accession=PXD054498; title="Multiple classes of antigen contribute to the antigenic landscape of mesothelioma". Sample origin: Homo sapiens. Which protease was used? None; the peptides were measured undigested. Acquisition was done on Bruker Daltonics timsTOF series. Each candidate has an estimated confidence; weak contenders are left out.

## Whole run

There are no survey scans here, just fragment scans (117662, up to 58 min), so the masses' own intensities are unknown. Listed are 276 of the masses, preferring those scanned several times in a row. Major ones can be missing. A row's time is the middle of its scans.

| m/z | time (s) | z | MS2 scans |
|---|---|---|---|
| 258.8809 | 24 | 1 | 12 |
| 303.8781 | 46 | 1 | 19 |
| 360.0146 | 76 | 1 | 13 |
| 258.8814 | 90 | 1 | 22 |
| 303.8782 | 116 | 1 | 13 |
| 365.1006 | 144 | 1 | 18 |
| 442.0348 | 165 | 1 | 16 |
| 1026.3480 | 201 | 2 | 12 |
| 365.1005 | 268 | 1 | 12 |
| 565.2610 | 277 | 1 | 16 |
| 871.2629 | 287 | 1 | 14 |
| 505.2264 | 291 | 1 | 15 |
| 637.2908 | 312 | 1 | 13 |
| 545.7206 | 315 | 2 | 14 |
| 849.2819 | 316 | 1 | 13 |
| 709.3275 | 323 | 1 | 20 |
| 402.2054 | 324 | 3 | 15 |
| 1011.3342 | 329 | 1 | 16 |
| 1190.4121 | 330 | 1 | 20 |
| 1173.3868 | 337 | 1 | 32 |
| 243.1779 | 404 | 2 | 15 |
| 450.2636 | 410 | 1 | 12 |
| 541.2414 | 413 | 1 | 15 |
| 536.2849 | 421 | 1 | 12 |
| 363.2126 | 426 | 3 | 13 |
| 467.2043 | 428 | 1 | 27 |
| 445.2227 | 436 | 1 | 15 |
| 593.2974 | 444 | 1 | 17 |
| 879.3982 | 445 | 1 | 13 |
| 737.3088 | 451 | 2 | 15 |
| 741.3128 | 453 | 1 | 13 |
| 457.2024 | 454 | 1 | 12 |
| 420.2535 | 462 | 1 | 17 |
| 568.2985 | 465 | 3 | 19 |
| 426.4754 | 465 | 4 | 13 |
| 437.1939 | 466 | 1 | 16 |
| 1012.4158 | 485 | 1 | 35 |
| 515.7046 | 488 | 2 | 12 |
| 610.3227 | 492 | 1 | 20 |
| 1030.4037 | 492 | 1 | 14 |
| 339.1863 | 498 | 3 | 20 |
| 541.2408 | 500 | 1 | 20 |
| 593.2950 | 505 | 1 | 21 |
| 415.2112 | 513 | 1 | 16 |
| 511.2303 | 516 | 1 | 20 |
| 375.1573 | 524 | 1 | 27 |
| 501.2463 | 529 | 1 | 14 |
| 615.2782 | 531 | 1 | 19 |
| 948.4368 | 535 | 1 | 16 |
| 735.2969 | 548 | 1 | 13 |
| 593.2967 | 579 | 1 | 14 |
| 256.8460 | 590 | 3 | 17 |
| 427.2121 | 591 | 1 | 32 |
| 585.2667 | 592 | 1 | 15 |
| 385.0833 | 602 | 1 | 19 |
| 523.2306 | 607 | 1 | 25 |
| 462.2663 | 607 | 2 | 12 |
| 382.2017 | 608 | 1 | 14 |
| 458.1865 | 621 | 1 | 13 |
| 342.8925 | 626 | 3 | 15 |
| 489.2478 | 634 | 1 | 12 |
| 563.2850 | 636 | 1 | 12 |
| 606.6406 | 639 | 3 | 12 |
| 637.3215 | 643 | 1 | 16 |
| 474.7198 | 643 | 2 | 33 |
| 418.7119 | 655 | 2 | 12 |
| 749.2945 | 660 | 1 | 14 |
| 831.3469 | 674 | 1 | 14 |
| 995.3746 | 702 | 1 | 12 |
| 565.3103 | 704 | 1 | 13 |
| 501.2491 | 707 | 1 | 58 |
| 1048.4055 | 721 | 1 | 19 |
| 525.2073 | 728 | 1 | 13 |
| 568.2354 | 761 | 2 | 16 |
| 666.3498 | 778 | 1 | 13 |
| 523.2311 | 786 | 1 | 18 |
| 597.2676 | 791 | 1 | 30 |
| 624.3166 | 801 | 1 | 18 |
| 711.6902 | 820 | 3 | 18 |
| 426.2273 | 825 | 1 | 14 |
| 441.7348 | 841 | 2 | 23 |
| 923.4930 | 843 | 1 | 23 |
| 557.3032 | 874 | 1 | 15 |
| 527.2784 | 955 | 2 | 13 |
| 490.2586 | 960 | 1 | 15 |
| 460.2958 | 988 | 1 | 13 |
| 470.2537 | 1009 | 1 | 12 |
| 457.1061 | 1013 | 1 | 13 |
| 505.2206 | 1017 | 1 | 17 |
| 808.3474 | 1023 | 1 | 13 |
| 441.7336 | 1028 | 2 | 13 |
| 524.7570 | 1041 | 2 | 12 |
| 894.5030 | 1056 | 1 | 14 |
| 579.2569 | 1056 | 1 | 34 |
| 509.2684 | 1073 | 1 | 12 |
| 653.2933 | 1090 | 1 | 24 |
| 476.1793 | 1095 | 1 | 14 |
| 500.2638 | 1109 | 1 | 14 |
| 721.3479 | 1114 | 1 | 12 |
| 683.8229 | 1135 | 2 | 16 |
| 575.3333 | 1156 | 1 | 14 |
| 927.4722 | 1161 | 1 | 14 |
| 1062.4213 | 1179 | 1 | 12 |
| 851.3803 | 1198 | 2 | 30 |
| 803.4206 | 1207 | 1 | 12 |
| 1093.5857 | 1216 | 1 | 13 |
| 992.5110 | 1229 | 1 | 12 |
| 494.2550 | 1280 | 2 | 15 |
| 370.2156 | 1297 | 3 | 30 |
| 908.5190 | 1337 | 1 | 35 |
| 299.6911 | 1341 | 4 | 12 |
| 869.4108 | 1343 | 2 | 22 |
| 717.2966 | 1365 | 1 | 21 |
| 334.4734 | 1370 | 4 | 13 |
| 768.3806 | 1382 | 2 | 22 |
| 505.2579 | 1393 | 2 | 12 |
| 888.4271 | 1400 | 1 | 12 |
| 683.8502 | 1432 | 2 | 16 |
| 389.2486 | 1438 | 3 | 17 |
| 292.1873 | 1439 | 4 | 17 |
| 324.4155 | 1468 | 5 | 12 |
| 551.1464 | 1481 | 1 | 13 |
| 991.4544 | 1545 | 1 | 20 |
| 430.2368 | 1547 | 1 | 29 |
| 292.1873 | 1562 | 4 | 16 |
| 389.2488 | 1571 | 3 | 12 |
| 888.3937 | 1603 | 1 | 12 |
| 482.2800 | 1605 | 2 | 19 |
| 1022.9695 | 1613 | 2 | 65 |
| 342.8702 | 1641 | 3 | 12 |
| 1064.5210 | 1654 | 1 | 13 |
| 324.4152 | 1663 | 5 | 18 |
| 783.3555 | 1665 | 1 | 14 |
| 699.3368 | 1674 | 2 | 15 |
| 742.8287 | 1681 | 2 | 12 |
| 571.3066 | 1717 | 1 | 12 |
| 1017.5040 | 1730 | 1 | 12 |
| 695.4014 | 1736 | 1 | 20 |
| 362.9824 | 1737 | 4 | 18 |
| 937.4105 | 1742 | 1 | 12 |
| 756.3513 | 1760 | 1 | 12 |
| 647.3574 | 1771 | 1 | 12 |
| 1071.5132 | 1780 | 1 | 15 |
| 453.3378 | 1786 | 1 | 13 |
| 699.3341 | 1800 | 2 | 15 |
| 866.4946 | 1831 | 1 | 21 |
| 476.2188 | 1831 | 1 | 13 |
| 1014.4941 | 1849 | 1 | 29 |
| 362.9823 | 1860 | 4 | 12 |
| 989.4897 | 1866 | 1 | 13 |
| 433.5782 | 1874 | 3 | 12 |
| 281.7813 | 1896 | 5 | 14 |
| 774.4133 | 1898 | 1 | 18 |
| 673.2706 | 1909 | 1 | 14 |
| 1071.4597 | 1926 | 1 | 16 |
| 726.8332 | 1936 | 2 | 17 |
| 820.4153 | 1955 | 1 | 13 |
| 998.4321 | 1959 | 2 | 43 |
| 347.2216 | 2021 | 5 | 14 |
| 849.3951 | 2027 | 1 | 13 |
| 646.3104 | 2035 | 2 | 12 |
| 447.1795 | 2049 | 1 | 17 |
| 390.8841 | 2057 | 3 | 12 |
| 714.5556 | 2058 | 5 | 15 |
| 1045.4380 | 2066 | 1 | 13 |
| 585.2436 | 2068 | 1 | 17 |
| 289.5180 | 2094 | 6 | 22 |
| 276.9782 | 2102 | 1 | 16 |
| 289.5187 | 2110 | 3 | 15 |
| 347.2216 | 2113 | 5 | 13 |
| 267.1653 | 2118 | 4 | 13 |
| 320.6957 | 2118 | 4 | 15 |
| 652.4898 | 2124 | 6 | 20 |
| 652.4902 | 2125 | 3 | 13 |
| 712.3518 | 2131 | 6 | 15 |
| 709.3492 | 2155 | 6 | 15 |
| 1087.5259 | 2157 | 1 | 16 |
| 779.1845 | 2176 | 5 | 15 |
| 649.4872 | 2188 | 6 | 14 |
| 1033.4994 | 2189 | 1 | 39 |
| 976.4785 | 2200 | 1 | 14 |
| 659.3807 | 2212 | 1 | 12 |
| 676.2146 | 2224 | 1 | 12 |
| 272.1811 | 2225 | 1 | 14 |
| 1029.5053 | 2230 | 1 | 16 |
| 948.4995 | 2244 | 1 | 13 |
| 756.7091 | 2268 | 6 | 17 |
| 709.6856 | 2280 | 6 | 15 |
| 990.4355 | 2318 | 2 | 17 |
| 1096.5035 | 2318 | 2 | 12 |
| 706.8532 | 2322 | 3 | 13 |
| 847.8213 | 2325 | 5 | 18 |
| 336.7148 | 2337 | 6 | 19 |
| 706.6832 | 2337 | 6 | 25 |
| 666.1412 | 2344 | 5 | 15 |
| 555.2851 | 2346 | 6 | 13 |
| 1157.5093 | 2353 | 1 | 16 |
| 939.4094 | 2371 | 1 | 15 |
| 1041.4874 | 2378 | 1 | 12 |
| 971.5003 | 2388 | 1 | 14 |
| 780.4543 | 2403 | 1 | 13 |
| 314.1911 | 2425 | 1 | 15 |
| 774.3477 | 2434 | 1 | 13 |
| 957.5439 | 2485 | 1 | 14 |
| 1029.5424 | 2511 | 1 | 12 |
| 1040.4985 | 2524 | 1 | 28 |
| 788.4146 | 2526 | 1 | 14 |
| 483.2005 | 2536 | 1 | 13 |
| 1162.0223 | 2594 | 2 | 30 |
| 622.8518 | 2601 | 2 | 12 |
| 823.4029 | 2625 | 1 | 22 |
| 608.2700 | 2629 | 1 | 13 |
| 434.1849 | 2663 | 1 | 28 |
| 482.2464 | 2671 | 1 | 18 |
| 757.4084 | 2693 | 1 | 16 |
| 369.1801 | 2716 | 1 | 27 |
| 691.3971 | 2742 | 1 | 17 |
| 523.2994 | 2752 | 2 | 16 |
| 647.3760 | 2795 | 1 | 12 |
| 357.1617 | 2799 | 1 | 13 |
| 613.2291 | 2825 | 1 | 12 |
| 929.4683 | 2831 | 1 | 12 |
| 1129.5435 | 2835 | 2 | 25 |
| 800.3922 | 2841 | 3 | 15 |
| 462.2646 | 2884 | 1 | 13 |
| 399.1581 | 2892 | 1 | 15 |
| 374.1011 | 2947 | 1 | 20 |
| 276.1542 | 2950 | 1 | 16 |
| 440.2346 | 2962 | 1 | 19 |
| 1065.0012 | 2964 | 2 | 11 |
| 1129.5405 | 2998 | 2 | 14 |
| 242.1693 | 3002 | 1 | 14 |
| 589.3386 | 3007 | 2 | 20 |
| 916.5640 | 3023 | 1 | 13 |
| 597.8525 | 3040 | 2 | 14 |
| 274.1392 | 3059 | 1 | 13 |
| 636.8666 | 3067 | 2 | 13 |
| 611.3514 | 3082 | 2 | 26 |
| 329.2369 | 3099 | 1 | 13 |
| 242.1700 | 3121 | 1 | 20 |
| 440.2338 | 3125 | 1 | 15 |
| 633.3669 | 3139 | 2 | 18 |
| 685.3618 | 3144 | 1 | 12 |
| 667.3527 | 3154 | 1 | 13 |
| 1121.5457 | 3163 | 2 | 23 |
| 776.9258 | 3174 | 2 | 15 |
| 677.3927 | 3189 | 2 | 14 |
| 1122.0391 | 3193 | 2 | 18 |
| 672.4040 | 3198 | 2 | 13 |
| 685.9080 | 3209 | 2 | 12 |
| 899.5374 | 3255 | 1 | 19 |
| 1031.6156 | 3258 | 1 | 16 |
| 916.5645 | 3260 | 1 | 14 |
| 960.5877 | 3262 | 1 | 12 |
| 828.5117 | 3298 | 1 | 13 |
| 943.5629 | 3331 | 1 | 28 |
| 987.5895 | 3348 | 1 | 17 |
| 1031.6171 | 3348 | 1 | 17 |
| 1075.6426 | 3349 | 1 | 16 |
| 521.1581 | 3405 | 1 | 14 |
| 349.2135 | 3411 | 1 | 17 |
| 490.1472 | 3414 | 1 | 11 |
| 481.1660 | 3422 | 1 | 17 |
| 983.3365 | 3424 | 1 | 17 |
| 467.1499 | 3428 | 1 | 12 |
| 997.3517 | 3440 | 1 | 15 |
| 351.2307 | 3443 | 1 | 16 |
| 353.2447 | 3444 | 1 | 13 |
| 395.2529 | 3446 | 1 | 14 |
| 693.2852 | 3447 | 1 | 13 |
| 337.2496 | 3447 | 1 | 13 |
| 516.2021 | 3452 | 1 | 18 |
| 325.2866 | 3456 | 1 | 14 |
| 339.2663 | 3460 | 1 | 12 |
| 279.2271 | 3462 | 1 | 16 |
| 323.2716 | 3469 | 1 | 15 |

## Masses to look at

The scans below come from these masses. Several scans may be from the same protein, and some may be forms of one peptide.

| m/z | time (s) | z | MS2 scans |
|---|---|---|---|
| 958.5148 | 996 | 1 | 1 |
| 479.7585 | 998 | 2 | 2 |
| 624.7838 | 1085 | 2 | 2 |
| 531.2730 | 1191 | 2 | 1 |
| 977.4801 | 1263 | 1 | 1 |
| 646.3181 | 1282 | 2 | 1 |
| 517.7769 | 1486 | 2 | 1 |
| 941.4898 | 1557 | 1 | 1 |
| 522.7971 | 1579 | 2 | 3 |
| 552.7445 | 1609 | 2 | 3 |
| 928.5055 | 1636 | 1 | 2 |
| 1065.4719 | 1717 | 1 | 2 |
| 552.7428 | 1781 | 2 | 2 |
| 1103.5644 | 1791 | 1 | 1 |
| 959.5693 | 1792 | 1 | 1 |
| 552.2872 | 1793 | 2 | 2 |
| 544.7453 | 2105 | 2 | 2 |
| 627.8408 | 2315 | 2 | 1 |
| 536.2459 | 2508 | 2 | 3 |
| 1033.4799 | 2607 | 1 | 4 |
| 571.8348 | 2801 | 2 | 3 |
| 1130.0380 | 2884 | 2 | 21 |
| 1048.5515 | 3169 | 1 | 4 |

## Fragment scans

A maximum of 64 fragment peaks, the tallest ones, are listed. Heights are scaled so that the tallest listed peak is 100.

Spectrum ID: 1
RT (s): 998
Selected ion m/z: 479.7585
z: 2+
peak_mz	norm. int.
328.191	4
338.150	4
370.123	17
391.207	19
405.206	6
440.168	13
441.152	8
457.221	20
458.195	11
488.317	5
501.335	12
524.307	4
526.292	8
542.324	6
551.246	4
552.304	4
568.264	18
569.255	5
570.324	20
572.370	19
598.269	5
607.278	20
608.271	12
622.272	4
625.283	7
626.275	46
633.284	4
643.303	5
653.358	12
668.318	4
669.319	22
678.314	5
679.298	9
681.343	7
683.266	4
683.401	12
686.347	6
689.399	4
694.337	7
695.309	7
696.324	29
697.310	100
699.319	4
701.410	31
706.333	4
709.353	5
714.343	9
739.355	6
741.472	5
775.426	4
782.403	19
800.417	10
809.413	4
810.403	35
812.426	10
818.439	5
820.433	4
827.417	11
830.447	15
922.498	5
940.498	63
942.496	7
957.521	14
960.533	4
Peptide call: QEEAKGALL
Est. probability: 0.99
Fragment matches:
internal-AKGA 328.19
b3-NH3 370.12
b8-H2O^2 405.21
b4-H2O 440.17
b4-NH3 441.15
b4 458.20
y5 501.34
b5-H2O 568.26
b5-NH3 569.26
y6 572.37
b6-H2O 625.28
b6-NH3 626.28
b6 643.30
y7-H2O 683.40
a7 686.35
b7-H2O 696.32
b7-NH3 697.31
y7 701.41
b7 714.34
b8-H2O 809.41
b8-NH3 810.40
y8-H2O 812.43
b8 827.42
y8 830.45

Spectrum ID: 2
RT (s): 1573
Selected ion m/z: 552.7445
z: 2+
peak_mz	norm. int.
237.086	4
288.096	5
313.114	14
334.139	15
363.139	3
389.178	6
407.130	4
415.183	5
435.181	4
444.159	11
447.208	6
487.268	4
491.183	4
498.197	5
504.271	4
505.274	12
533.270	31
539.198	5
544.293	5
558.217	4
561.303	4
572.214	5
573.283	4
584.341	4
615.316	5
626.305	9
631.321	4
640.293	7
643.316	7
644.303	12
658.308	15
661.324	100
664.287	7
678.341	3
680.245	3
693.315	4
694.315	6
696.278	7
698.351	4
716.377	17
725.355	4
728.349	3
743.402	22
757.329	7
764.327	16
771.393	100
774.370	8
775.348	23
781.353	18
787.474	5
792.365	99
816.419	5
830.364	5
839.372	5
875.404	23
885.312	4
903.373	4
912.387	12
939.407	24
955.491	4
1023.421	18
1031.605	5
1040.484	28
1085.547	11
Peptide call: KMSSVQMM(+15.99)F
Est. probability: 0.99
Fragment matches:
y2 313.11
y3 444.16
a5 505.27
b5 533.27
y4 572.21
b6-H2O 643.32
b6-NH3 644.30
b6 661.32
y6-CH4SO 694.32
b7-H2O 774.37
b7-NH3 775.35
y7-CH4SO 781.35
b7 792.37
b8-CH4SO 875.40
y8-CH4SO 912.39
b8 939.41

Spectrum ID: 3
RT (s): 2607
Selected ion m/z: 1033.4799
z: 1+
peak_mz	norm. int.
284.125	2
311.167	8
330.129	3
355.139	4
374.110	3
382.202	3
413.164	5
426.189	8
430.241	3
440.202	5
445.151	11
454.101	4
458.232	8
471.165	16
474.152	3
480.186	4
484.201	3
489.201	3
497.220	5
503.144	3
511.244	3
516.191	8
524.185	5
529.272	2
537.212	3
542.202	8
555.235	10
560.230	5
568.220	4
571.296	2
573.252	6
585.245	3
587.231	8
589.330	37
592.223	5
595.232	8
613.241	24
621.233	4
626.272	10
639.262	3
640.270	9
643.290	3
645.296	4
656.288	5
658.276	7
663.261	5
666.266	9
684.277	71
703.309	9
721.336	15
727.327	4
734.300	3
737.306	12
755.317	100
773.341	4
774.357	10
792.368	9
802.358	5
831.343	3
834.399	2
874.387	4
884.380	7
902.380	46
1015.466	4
Peptide call: AEEDPAAAFL
Est. probability: 0.99
Fragment matches:
internal-DPA 284.13
internal-PAAA 311.17
b3 330.13
internal-EED 374.11
internal-EDPA 413.16
b4 445.15
internal-PAAAF 458.23
internal-EEDP 471.17
b5-H2O 524.19
b5 542.20
a6 585.25
y6 589.33
b6-H2O 595.23
b6 613.24
a7 656.29
b7-H2O 666.27
b7 684.28
a8 727.33
b8-H2O 737.31
b8 755.32
a9 874.39
b9-H2O 884.38
b9 902.38
precursor-H2O 1015.47

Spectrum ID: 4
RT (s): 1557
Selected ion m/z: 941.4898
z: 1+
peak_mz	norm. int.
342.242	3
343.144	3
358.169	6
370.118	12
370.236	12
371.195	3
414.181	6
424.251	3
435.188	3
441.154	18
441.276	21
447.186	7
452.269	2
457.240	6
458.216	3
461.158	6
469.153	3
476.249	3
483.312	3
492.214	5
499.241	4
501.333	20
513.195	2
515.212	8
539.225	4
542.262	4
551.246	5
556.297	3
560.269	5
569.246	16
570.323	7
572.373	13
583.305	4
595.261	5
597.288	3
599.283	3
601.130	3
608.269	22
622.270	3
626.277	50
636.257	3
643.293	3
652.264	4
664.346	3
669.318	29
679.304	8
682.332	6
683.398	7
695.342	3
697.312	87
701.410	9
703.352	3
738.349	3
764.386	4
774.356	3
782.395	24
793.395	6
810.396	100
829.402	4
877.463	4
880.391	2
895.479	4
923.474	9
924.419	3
Relative to scan 1, the neutral mass is about 17.02 Da lighter. The peaks in common include scan 1's y5, y6 and y7. Shifted by that mass: that scan's b6 to 626.28, b7 to 697.31, b8 to 810.40.
Peptide call: (-17.03)-QEEAKGALL
Est. probability: 0.99
Fragment matches:
b3 370.12
internal-KGAL 370.24
b4 441.15
internal-EEAK 458.22
y5 501.33
b5-H2O 551.25
b5 569.25
y6 572.37
b6-H2O 608.27
b6 626.28
a7 669.32
b7-H2O 679.30
y7-H2O 683.40
b7 697.31
y7 701.41
a8 782.40
b8 810.40
precursor-H2O 923.47

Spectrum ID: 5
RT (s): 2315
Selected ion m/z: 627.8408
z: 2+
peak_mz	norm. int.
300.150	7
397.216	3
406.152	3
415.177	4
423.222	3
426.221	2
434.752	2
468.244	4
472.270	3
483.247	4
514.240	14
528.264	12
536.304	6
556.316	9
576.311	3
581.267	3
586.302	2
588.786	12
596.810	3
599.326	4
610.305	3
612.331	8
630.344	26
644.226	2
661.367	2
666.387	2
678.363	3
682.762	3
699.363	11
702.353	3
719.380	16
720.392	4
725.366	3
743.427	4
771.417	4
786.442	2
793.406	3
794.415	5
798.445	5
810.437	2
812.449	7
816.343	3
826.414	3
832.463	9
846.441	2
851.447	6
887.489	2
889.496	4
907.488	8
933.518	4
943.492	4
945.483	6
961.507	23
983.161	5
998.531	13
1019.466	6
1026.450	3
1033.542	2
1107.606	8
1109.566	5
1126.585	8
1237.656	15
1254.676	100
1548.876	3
Peptide call: KQWLYLEKF
Est. probability: 0.99
Fragment matches:
y3 423.22
y4 536.30
b4 556.32
internal-WLYL 576.31
y5 699.36
b5-NH3 702.35
b5 719.38
b5 isotope 720.39
y6 812.45
b6 832.46
a7 933.52
b7-H2O 943.49
b7 961.51
y7 998.53
y8-NH3 1109.57
y8 1126.59
precursor 1254.68

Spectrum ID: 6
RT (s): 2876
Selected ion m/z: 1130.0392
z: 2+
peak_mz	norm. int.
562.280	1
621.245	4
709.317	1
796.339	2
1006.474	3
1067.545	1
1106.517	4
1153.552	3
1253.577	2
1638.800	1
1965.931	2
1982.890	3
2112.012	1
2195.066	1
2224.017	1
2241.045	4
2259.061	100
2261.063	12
Peptide call: unknown

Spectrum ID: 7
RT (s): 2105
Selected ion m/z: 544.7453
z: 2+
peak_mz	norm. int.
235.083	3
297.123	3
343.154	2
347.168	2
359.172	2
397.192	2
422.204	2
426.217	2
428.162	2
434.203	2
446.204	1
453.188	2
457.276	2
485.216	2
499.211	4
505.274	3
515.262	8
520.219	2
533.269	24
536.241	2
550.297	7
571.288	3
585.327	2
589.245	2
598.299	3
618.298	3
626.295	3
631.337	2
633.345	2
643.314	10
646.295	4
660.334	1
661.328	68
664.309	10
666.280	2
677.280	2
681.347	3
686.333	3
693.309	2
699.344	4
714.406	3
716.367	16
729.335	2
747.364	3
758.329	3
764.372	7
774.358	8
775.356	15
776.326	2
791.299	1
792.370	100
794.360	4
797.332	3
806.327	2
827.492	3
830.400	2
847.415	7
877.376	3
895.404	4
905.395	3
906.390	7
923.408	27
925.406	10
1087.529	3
Compared with scan 2, this peptide measures about 16.00 Da lighter. Shared peaks include that scan's b5, b6 and b7. Shifted by that mass: scan 2's b8 to 923.41, y2 to 297.12, y3 to 428.16.
Peptide call: KMSSVQMMF
Est. probability: 0.99
Fragment matches:
y2 297.12
b3 347.17
internal-VQM 359.17
y3 428.16
b4 434.20
internal-SVQM 446.20
a5 505.27
b5-H2O 515.26
b5 533.27
b6-H2O 643.31
b6 661.33
a7 764.37
b7-H2O 774.36
b7 792.37
a8 895.40
b8-H2O 905.40
b8-NH3 906.39
b8 923.41

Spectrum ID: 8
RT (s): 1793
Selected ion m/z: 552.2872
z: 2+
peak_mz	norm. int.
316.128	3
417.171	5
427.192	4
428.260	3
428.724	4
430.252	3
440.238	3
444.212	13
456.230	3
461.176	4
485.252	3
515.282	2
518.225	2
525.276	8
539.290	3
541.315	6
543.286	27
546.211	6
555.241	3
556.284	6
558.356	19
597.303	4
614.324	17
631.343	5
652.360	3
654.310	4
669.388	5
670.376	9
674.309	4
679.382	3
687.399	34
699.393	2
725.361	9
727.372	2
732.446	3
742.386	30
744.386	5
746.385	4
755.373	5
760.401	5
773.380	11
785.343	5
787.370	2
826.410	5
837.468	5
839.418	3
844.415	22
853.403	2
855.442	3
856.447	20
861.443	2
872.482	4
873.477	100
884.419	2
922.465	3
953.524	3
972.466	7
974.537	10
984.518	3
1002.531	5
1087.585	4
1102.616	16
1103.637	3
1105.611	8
Peptide call: TEWEKVAQL
Est. probability: 0.99
Fragment matches:
internal-EW 316.13
b3 417.17
y7-NH3^2 428.72
y4 430.25
a4 518.23
y5-NH3 541.32
precursor-H2O^2 543.29
b4 546.21
y5 558.36
y6-H2O 669.39
y6-NH3 670.38
b5 674.31
y6 687.40
b6-H2O 755.37
b6 773.38
b7-H2O 826.41
b7 844.42
y7-H2O 855.44
y7-NH3 856.45
y7 873.48
b8 972.47
y8-H2O 984.52
y8 1002.53

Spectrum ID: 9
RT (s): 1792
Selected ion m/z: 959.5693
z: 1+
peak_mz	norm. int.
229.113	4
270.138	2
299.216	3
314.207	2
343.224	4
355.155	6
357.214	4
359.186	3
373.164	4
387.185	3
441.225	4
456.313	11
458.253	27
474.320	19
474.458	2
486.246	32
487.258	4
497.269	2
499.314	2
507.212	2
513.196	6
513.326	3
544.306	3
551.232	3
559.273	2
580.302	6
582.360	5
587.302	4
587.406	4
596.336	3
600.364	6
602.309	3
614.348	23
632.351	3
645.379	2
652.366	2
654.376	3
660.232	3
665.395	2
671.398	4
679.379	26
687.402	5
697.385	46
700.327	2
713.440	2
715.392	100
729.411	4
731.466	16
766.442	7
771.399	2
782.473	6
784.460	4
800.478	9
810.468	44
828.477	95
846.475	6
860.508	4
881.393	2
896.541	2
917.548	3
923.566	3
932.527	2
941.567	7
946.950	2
Peptide call: VESGLKTIL
Est. probability: 0.99
Fragment matches:
b2 229.11
b4-H2O 355.16
b4 373.16
internal-ESGL 387.19
y4-H2O 456.31
a5 458.25
y4 474.32
b5 486.25
b5 isotope 487.26
y5 587.41
b6-H2O 596.34
b6 614.35
a7 687.40
b7-H2O 697.39
y7-H2O 713.44
b7 715.39
y7 731.47
a8 800.48
b8-H2O 810.47
b8 828.48
y8 860.51
precursor-H2O 941.57

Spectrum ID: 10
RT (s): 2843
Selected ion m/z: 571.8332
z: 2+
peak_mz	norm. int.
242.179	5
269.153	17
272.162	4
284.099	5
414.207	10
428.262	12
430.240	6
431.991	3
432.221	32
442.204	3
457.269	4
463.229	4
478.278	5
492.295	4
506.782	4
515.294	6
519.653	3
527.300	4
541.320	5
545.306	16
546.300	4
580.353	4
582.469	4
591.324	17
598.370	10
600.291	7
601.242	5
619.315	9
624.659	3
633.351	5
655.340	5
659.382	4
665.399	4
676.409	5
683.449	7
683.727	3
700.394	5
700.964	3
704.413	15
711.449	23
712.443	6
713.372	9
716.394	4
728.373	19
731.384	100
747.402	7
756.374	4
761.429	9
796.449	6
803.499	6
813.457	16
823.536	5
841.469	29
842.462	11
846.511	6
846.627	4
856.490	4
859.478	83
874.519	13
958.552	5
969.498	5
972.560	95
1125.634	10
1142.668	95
Peptide call: AVLKWLYHL
Est. probability: 0.99
Fragment matches:
y3-H2O 414.21
internal-LKW 428.26
y6^2 430.24
y3 432.22
internal-WLY 463.23
y7-NH3^2 478.28
y4-H2O 527.30
y4 545.31
y4 isotope 546.30
b5-H2O 580.35
internal-KWLY 591.32
b5 598.37
internal-WLYH 600.29
a6 683.45
b6 711.45
b6 isotope 712.44
y5 731.38
y6-NH3 842.46
a7 846.51
b7-H2O 856.49
y6 859.48
b7 874.52
y7 972.56
precursor 1142.67

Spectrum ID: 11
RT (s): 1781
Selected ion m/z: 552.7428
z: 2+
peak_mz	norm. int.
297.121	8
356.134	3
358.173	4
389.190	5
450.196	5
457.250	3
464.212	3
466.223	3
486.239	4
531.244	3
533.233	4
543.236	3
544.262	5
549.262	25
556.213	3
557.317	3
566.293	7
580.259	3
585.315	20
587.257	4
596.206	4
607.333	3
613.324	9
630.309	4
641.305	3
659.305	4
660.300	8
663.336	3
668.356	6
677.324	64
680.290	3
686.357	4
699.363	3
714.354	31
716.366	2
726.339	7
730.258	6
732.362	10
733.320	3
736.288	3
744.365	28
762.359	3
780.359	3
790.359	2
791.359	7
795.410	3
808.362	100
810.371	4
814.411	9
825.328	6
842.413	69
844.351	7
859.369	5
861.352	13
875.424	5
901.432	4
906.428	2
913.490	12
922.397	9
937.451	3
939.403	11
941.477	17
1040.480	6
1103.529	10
Relative to scan 7, the neutral mass is about 15.99 Da heavier. Shared peaks include scan 7's y2. Shifted by that mass: that scan's b4 to 450.20, b5 to 549.26, b6 to 677.32, b7 to 808.36, b8 to 939.40.
Peptide call: KM(+15.99)SSVQMMF
Est. probability: 0.99
Fragment matches:
y2 297.12
b4 450.20
b5-H2O 531.24
b5 549.26
y4 556.21
b6-CH4SO 613.32
b6-H2O 659.31
b6-NH3 660.30
b6 677.32
b7-CH4SO 744.37
a7 780.36
b7-H2O 790.36
b7-NH3 791.36
b7 808.36
b8-NH3 922.40
b8 939.40

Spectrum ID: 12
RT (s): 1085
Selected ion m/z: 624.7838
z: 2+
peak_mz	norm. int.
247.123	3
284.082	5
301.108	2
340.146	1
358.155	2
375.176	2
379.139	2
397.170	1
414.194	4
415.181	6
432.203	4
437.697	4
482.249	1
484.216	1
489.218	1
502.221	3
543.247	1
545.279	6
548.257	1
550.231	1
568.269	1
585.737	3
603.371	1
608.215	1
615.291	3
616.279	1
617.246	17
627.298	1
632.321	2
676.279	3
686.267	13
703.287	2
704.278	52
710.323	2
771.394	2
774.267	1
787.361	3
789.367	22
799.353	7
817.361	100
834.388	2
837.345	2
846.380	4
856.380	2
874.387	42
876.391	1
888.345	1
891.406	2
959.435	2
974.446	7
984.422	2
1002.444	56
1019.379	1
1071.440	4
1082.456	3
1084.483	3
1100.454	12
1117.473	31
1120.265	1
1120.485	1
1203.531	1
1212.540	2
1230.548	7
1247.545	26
Peptide call: REESDSLGQDL
Est. probability: 0.99
Fragment matches:
y2 247.12
internal-GQD 301.11
y3-NH3 358.16
y3 375.18
b3-H2O 397.17
y4-H2O 414.19
b3 415.18
y4 432.20
b8^2 437.70
b4-H2O 484.22
b4 502.22
y5 545.28
b10-H2O^2 550.23
y6-NH3 615.29
precursor-NH3^2 616.28
b5 617.25
y6 632.32
a6 676.28
b6-H2O 686.27
b6 704.28
a7 789.37
b7-H2O 799.35
b7 817.36
y8 834.39
a8 846.38
b8-H2O 856.38
b8 874.39
a9 974.45
b9-H2O 984.42
b9 1002.44
b10-NH3 1100.45
b10 1117.47

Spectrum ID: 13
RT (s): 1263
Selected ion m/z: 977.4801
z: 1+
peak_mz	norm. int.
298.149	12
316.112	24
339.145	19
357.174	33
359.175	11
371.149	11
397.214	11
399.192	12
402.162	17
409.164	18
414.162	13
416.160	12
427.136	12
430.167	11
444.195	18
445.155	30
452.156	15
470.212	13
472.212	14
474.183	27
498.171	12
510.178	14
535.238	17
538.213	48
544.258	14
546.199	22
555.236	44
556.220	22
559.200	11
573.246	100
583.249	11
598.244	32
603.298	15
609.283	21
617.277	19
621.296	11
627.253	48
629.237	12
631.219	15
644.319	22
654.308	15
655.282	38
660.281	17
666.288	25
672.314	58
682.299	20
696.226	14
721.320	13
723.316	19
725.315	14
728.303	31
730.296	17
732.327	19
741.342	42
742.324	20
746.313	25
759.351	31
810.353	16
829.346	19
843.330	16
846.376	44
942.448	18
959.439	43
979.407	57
Peptide call: QEVSEVSSL
Est. probability: 0.99
Fragment matches:
b3 357.17
b5-H2O 555.24
b5-NH3 556.22
b5 573.25
y6-H2O 603.30
a6 644.32
b6-H2O 654.31
b6-NH3 655.28
b6 672.31
b7-H2O 741.34
b7-NH3 742.32
b7 759.35
b8-NH3 829.35
b8 846.38
Looks chimeric with: GEEETVTTL (1+, m/z 978.46): b3 316.11, b4 445.16, b5 546.20, b7 746.31

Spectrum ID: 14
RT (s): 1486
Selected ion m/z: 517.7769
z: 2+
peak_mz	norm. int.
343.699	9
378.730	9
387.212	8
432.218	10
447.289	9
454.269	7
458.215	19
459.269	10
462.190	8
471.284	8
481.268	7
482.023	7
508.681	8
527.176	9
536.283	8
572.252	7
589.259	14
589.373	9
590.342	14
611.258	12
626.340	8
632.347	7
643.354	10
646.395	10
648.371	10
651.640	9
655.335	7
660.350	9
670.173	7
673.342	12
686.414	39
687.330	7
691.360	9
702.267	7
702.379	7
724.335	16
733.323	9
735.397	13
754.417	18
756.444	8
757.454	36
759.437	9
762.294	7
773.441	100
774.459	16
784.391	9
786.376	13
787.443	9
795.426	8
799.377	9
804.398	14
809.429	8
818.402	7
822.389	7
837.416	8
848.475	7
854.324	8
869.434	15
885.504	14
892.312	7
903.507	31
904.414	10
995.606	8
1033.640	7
Peptide call: MEQSIKSVL
Est. probability: 0.99
Fragment matches:
y7-H2O^2 378.73
internal-EQSI 458.22
b5-NH3 572.25
b5 589.26
y6 646.40
y7-H2O 756.44
y7-NH3 757.45
y7 774.46
b7-H2O 786.38
b7 804.40
y8-H2O 885.50
y8 903.51

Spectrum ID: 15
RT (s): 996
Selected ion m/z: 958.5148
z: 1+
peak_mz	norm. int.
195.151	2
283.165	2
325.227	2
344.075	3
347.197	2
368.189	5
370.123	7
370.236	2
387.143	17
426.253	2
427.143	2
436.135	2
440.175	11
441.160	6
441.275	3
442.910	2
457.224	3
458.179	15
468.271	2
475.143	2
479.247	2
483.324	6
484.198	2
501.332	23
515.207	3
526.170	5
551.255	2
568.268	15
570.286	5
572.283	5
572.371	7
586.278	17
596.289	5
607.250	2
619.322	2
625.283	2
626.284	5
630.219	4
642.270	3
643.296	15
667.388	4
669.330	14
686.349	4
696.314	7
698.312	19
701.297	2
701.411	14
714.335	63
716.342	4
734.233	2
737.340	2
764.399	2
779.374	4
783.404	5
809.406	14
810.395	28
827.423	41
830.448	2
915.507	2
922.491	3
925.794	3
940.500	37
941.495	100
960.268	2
Same neutral mass as scan 1, in a different charge state and at about the same time. The peaks in common include that scan's b6, b7, b8, y5, y6, y7 and y8.
Peptide call: QEEAKGALL
Est. probability: 0.99
Fragment matches:
internal-KGAL 370.24
b3 387.14
b4-H2O 440.18
b4-NH3 441.16
b4 458.18
y5 501.33
b5-H2O 568.27
y6 572.37
b5 586.28
b6-H2O 625.28
b6-NH3 626.28
b6 643.30
b7-H2O 696.31
y7 701.41
b7 714.34
b8-H2O 809.41
b8-NH3 810.40
b8 827.42
y8 830.45
precursor-H2O 940.50
precursor-NH3 941.50

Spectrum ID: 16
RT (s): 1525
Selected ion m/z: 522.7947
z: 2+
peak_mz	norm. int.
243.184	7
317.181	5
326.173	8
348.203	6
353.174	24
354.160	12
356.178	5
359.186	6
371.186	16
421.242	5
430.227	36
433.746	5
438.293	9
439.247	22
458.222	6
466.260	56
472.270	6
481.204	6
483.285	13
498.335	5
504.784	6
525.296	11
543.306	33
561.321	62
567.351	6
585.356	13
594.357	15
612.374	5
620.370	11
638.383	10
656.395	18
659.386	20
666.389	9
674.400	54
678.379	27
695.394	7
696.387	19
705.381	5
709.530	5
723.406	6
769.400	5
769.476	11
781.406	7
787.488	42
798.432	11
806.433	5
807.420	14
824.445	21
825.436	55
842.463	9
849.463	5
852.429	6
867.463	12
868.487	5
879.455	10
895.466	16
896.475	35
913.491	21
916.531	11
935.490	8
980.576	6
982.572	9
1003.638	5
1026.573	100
Peptide call: QELLKTEAL
Est. probability: 0.99
Fragment matches:
b6-H2O^2 348.20
b3-H2O 353.17
b3-NH3 354.16
internal-KTE 359.19
b3 371.19
internal-KTEA 430.23
b4-H2O 466.26
internal-LKTE 472.27
y5-H2O 543.31
y5 561.32
b5-H2O 594.36
b5 612.37
y6-H2O 656.40
y6 674.40
b6-H2O 695.39
b6-NH3 696.39
y7-H2O 769.48
y7 787.49
b7-H2O 824.45
b7-NH3 825.44
b7 842.46
b8-H2O 895.47
b8-NH3 896.48
b8 913.49
y8 916.53

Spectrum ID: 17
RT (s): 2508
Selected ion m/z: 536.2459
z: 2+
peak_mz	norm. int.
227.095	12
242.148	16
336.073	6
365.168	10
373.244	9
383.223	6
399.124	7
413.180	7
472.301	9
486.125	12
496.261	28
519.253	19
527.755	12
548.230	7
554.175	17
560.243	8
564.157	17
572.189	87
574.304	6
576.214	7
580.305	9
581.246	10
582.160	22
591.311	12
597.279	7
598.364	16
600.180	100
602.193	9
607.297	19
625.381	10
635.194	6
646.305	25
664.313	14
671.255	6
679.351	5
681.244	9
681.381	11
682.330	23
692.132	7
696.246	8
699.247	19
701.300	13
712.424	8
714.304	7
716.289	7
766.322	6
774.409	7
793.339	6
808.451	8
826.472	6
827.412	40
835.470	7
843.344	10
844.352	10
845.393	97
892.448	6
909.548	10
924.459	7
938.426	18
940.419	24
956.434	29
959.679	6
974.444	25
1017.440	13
Peptide call: DEDNQPLAGL
Est. probability: 0.90
Fragment matches:
y3-H2O 242.15
y4 373.24
precursor-NH3^2 527.76
y6 598.36
b5 602.19
a6 671.26
b6-H2O 681.24
b6 699.25
y7 712.42
y8 827.41
y9-H2O 938.43
b9 940.42
y9 956.43

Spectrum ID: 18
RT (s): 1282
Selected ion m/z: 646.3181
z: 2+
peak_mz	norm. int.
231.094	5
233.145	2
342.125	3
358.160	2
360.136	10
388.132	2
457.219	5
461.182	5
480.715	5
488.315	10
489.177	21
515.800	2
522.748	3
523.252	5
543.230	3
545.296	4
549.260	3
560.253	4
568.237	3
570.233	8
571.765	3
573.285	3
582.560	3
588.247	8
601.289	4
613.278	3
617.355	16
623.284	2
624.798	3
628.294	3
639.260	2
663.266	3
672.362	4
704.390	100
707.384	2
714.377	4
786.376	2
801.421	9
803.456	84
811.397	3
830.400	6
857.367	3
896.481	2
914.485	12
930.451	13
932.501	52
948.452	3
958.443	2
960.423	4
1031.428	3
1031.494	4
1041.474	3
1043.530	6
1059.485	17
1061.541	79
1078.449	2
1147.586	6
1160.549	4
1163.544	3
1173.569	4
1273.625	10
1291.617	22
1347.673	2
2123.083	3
Peptide call: TEEEVSERVTL
Est. probability: 0.99
Fragment matches:
b2 231.09
y2 233.15
b3-H2O 342.13
internal-EEV 358.16
b3 360.14
internal-EEE 388.13
a4 461.18
b8^2 480.72
y4 488.32
b4 489.18
a5 560.25
b5-H2O 570.23
b10-H2O^2 571.77
b5 588.25
y5 617.36
y6 704.39
y7 803.46
y8-H2O 914.49
y8 932.50
b8 960.42
a9 1031.49
b9-H2O 1041.47
y9-H2O 1043.53
b9 1059.49
y9 1061.54
b10 1160.55
y10-NH3 1173.57
precursor 1291.62

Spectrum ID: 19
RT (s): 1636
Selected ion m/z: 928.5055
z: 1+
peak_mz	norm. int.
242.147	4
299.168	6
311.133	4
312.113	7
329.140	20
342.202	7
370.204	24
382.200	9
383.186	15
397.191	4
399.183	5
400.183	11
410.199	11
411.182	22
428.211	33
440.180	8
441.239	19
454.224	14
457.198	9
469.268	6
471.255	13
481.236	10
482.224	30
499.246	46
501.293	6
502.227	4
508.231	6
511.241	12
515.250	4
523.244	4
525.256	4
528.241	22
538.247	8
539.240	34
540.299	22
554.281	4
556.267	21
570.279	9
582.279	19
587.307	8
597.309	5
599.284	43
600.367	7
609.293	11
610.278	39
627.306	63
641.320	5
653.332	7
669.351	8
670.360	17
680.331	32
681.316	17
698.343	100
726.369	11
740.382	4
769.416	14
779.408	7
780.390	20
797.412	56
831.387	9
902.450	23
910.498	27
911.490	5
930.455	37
Peptide call: QEAVAGAAVL
Est. probability: 0.99
Fragment matches:
internal-AVA 242.15
internal-AVAG 299.17
b3 329.14
b4 428.21
a5 471.26
b5-H2O 481.24
b5-NH3 482.22
b5 499.25
y6 501.29
b6-NH3 539.24
b6 556.27
y7 600.37
b7-H2O 609.29
b7-NH3 610.28
b7 627.31
b8-H2O 680.33
b8-NH3 681.32
b8 698.34
a9 769.42
b9-H2O 779.41
b9-NH3 780.39
b9 797.41
precursor-H2O 910.50
precursor-NH3 911.49

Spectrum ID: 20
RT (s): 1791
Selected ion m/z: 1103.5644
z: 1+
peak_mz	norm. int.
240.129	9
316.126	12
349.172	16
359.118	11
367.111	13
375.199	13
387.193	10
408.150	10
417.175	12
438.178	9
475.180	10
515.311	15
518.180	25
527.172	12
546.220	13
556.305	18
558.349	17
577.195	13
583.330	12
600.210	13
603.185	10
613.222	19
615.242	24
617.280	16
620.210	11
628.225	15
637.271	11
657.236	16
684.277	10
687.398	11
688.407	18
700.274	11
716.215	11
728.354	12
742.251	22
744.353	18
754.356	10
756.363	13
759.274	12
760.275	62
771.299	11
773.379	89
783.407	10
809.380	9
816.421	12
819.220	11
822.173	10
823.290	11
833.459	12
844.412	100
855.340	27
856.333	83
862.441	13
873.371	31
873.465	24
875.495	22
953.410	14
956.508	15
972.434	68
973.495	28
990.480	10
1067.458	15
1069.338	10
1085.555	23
The same neutral mass as scan 8, in a different charge state and at about the same time. The peaks in common include that scan's b3, b4, b6, b7, y5, y6 and y7.
Peptide call: TEWEKVAQL
Est. probability: 0.99
Fragment matches:
b3 417.18
b4 546.22
y5 558.35
y6 687.40
b6-NH3 756.36
b6 773.38
a7 816.42
b7 844.41
y7 873.47
precursor-H2O 1085.56

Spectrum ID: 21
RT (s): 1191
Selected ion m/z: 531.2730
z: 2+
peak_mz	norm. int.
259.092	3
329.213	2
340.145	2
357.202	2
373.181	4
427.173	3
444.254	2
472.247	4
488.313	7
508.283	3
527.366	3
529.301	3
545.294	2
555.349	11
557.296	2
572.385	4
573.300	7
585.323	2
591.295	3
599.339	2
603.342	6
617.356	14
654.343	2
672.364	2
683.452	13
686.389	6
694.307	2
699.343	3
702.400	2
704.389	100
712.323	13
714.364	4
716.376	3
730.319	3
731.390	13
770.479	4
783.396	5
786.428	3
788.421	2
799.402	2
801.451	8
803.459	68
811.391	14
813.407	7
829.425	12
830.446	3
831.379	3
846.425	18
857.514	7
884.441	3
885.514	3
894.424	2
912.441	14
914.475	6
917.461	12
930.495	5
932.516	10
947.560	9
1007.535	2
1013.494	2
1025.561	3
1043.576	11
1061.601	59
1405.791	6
Relative to scan 18, this peptide measures about 230.09 Da lighter. Recurring here: that scan's y4, y5, y6, y7 and y8. Shifted by that mass: that scan's b4 to 259.09 (b2 here), b8 to 730.32 (b6 here).
Peptide call: EEVSERVTL
Est. probability: 0.99
Fragment matches:
b2 259.09
b3-H2O 340.15
internal-SER 373.18
b4-H2O 427.17
internal-VSER 472.25
y4 488.31
y5-H2O 599.34
y5 617.36
y6-H2O 686.39
y6 704.39
b6-H2O 712.32
b6 730.32
y7-NH3 786.43
y7 803.46
b7-H2O 811.39
b7 829.43
b8-H2O 912.44
y8-H2O 914.48
y8 932.52

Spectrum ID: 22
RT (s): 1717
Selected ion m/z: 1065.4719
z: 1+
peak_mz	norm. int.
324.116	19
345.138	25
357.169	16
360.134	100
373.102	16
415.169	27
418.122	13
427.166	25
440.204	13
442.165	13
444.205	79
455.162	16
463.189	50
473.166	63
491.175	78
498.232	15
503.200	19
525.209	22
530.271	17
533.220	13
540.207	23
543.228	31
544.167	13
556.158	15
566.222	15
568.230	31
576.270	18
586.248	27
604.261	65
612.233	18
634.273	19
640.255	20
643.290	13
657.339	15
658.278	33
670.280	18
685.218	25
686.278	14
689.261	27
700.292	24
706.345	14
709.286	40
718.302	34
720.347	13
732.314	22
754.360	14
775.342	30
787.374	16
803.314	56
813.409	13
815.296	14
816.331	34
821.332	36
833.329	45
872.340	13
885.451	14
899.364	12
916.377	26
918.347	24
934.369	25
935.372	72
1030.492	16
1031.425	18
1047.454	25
Peptide call: TEEMINDTL
Est. probability: 0.99
Fragment matches:
b3 360.13
y4-H2O 444.21
a4 463.19
b4-H2O 473.17
b4 491.18
a5 576.27
b5-H2O 586.25
b5 604.26
b6-H2O 700.29
y6 706.35
b6 718.30
b7 833.33
b8-H2O 916.38
b8 934.37
precursor-H2O 1047.45

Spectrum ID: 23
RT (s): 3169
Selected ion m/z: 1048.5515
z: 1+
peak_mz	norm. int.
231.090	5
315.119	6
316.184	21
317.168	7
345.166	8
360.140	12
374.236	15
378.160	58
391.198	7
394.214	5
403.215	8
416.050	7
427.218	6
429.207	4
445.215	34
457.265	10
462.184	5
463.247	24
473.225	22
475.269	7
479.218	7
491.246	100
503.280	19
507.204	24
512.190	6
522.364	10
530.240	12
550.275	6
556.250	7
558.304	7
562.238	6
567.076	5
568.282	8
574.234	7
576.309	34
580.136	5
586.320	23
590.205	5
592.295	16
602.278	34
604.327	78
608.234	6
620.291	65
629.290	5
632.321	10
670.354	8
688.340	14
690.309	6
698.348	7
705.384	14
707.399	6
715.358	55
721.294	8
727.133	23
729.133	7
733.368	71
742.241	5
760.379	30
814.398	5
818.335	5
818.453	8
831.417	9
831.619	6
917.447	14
Peptide call: TEFLIEPSL
Est. probability: 0.99
Fragment matches:
b2 231.09
y3 316.18
internal-FLI 374.24
b3 378.16
y4-H2O 427.22
y4 445.22
a4 463.25
b4-H2O 473.23
b4 491.25
internal-EFLI 503.28
y5 558.30
b5-H2O 586.32
b5 604.33
b6-H2O 715.36
b6 733.37
y7 818.45
b8 917.45

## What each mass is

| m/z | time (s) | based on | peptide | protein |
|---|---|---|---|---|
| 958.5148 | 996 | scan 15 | QEEAKGALL | DAPK3 |
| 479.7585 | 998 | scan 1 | QEEAKGALL | DAPK3 |
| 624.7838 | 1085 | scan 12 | REESDSLGQDL | DAPK3 |
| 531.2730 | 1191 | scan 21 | EEVSERVTL | ODR4 |
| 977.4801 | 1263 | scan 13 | QEVSEVSSL | RLF |
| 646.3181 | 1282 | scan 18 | TEEEVSERVTL | ODR4 |
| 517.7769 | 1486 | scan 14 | MEQSIKSVL | PUF60 |
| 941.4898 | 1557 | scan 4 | (-17.03)-QEEAKGALL | DAPK3 |
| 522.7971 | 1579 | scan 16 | QELLKTEAL | DAPK3 |
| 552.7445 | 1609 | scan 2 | KMSSVQMM(+15.99)F | SLC35B2 |
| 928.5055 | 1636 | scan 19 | QEAVAGAAVL | PUF60 |
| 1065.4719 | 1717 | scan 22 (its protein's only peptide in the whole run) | TEEMINDTL | CHMP2B (rests on one peptide) |
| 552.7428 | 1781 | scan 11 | KM(+15.99)SSVQMMF | SLC35B2 |
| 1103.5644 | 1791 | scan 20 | TEWEKVAQL | CLTB |
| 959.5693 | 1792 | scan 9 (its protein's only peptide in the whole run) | VESGLKTIL | ANXA7 (rests on one peptide) |
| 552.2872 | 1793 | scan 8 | TEWEKVAQL | CLTB |
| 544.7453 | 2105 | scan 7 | KMSSVQMMF | SLC35B2 |
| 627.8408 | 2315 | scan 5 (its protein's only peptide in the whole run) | KQWLYLEKF | HSPA12A (rests on one peptide) |
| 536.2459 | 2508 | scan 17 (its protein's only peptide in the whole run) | DEDNQPLAGL | PALS1 (rests on one peptide) |
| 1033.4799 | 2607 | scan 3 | AEEDPAAAFL | CLTB |
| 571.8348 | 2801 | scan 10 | AVLKWLYHL | VAC14 |
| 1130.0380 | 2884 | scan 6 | unknown | - |
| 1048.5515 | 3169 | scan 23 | TEFLIEPSL | RLF |

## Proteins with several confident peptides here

- Scans 1, 4, 12, 15 and 16: 3 peptides of Death-associated protein kinase 3 (DAPK3, O43293). These scans cover residues 368-378, 383-391 and 396-404 of its 454 residues.
- Scans 3, 8 and 20: 2 peptides of Clathrin light chain B (CLTB, P09497). These scans cover residues 19-28 and 190-198 of its 229 residues.
- Scans 13 and 23: 2 peptides of Zinc finger protein Rlf (RLF, Q13129). These scans cover residues 63-71 and 415-423 of its 1914 residues.
- Scans 14 and 19: 2 peptides of Poly(U)-binding-splicing factor PUF60 (PUF60, Q9UHX1). These scans cover residues 75-83 and 336-345 of its 559 residues.
- Scans 18 and 21: 2 peptides of Protein odr-4 homolog (ODR4, Q5SWX8). These scans cover residues 128-138 of its 454 residues.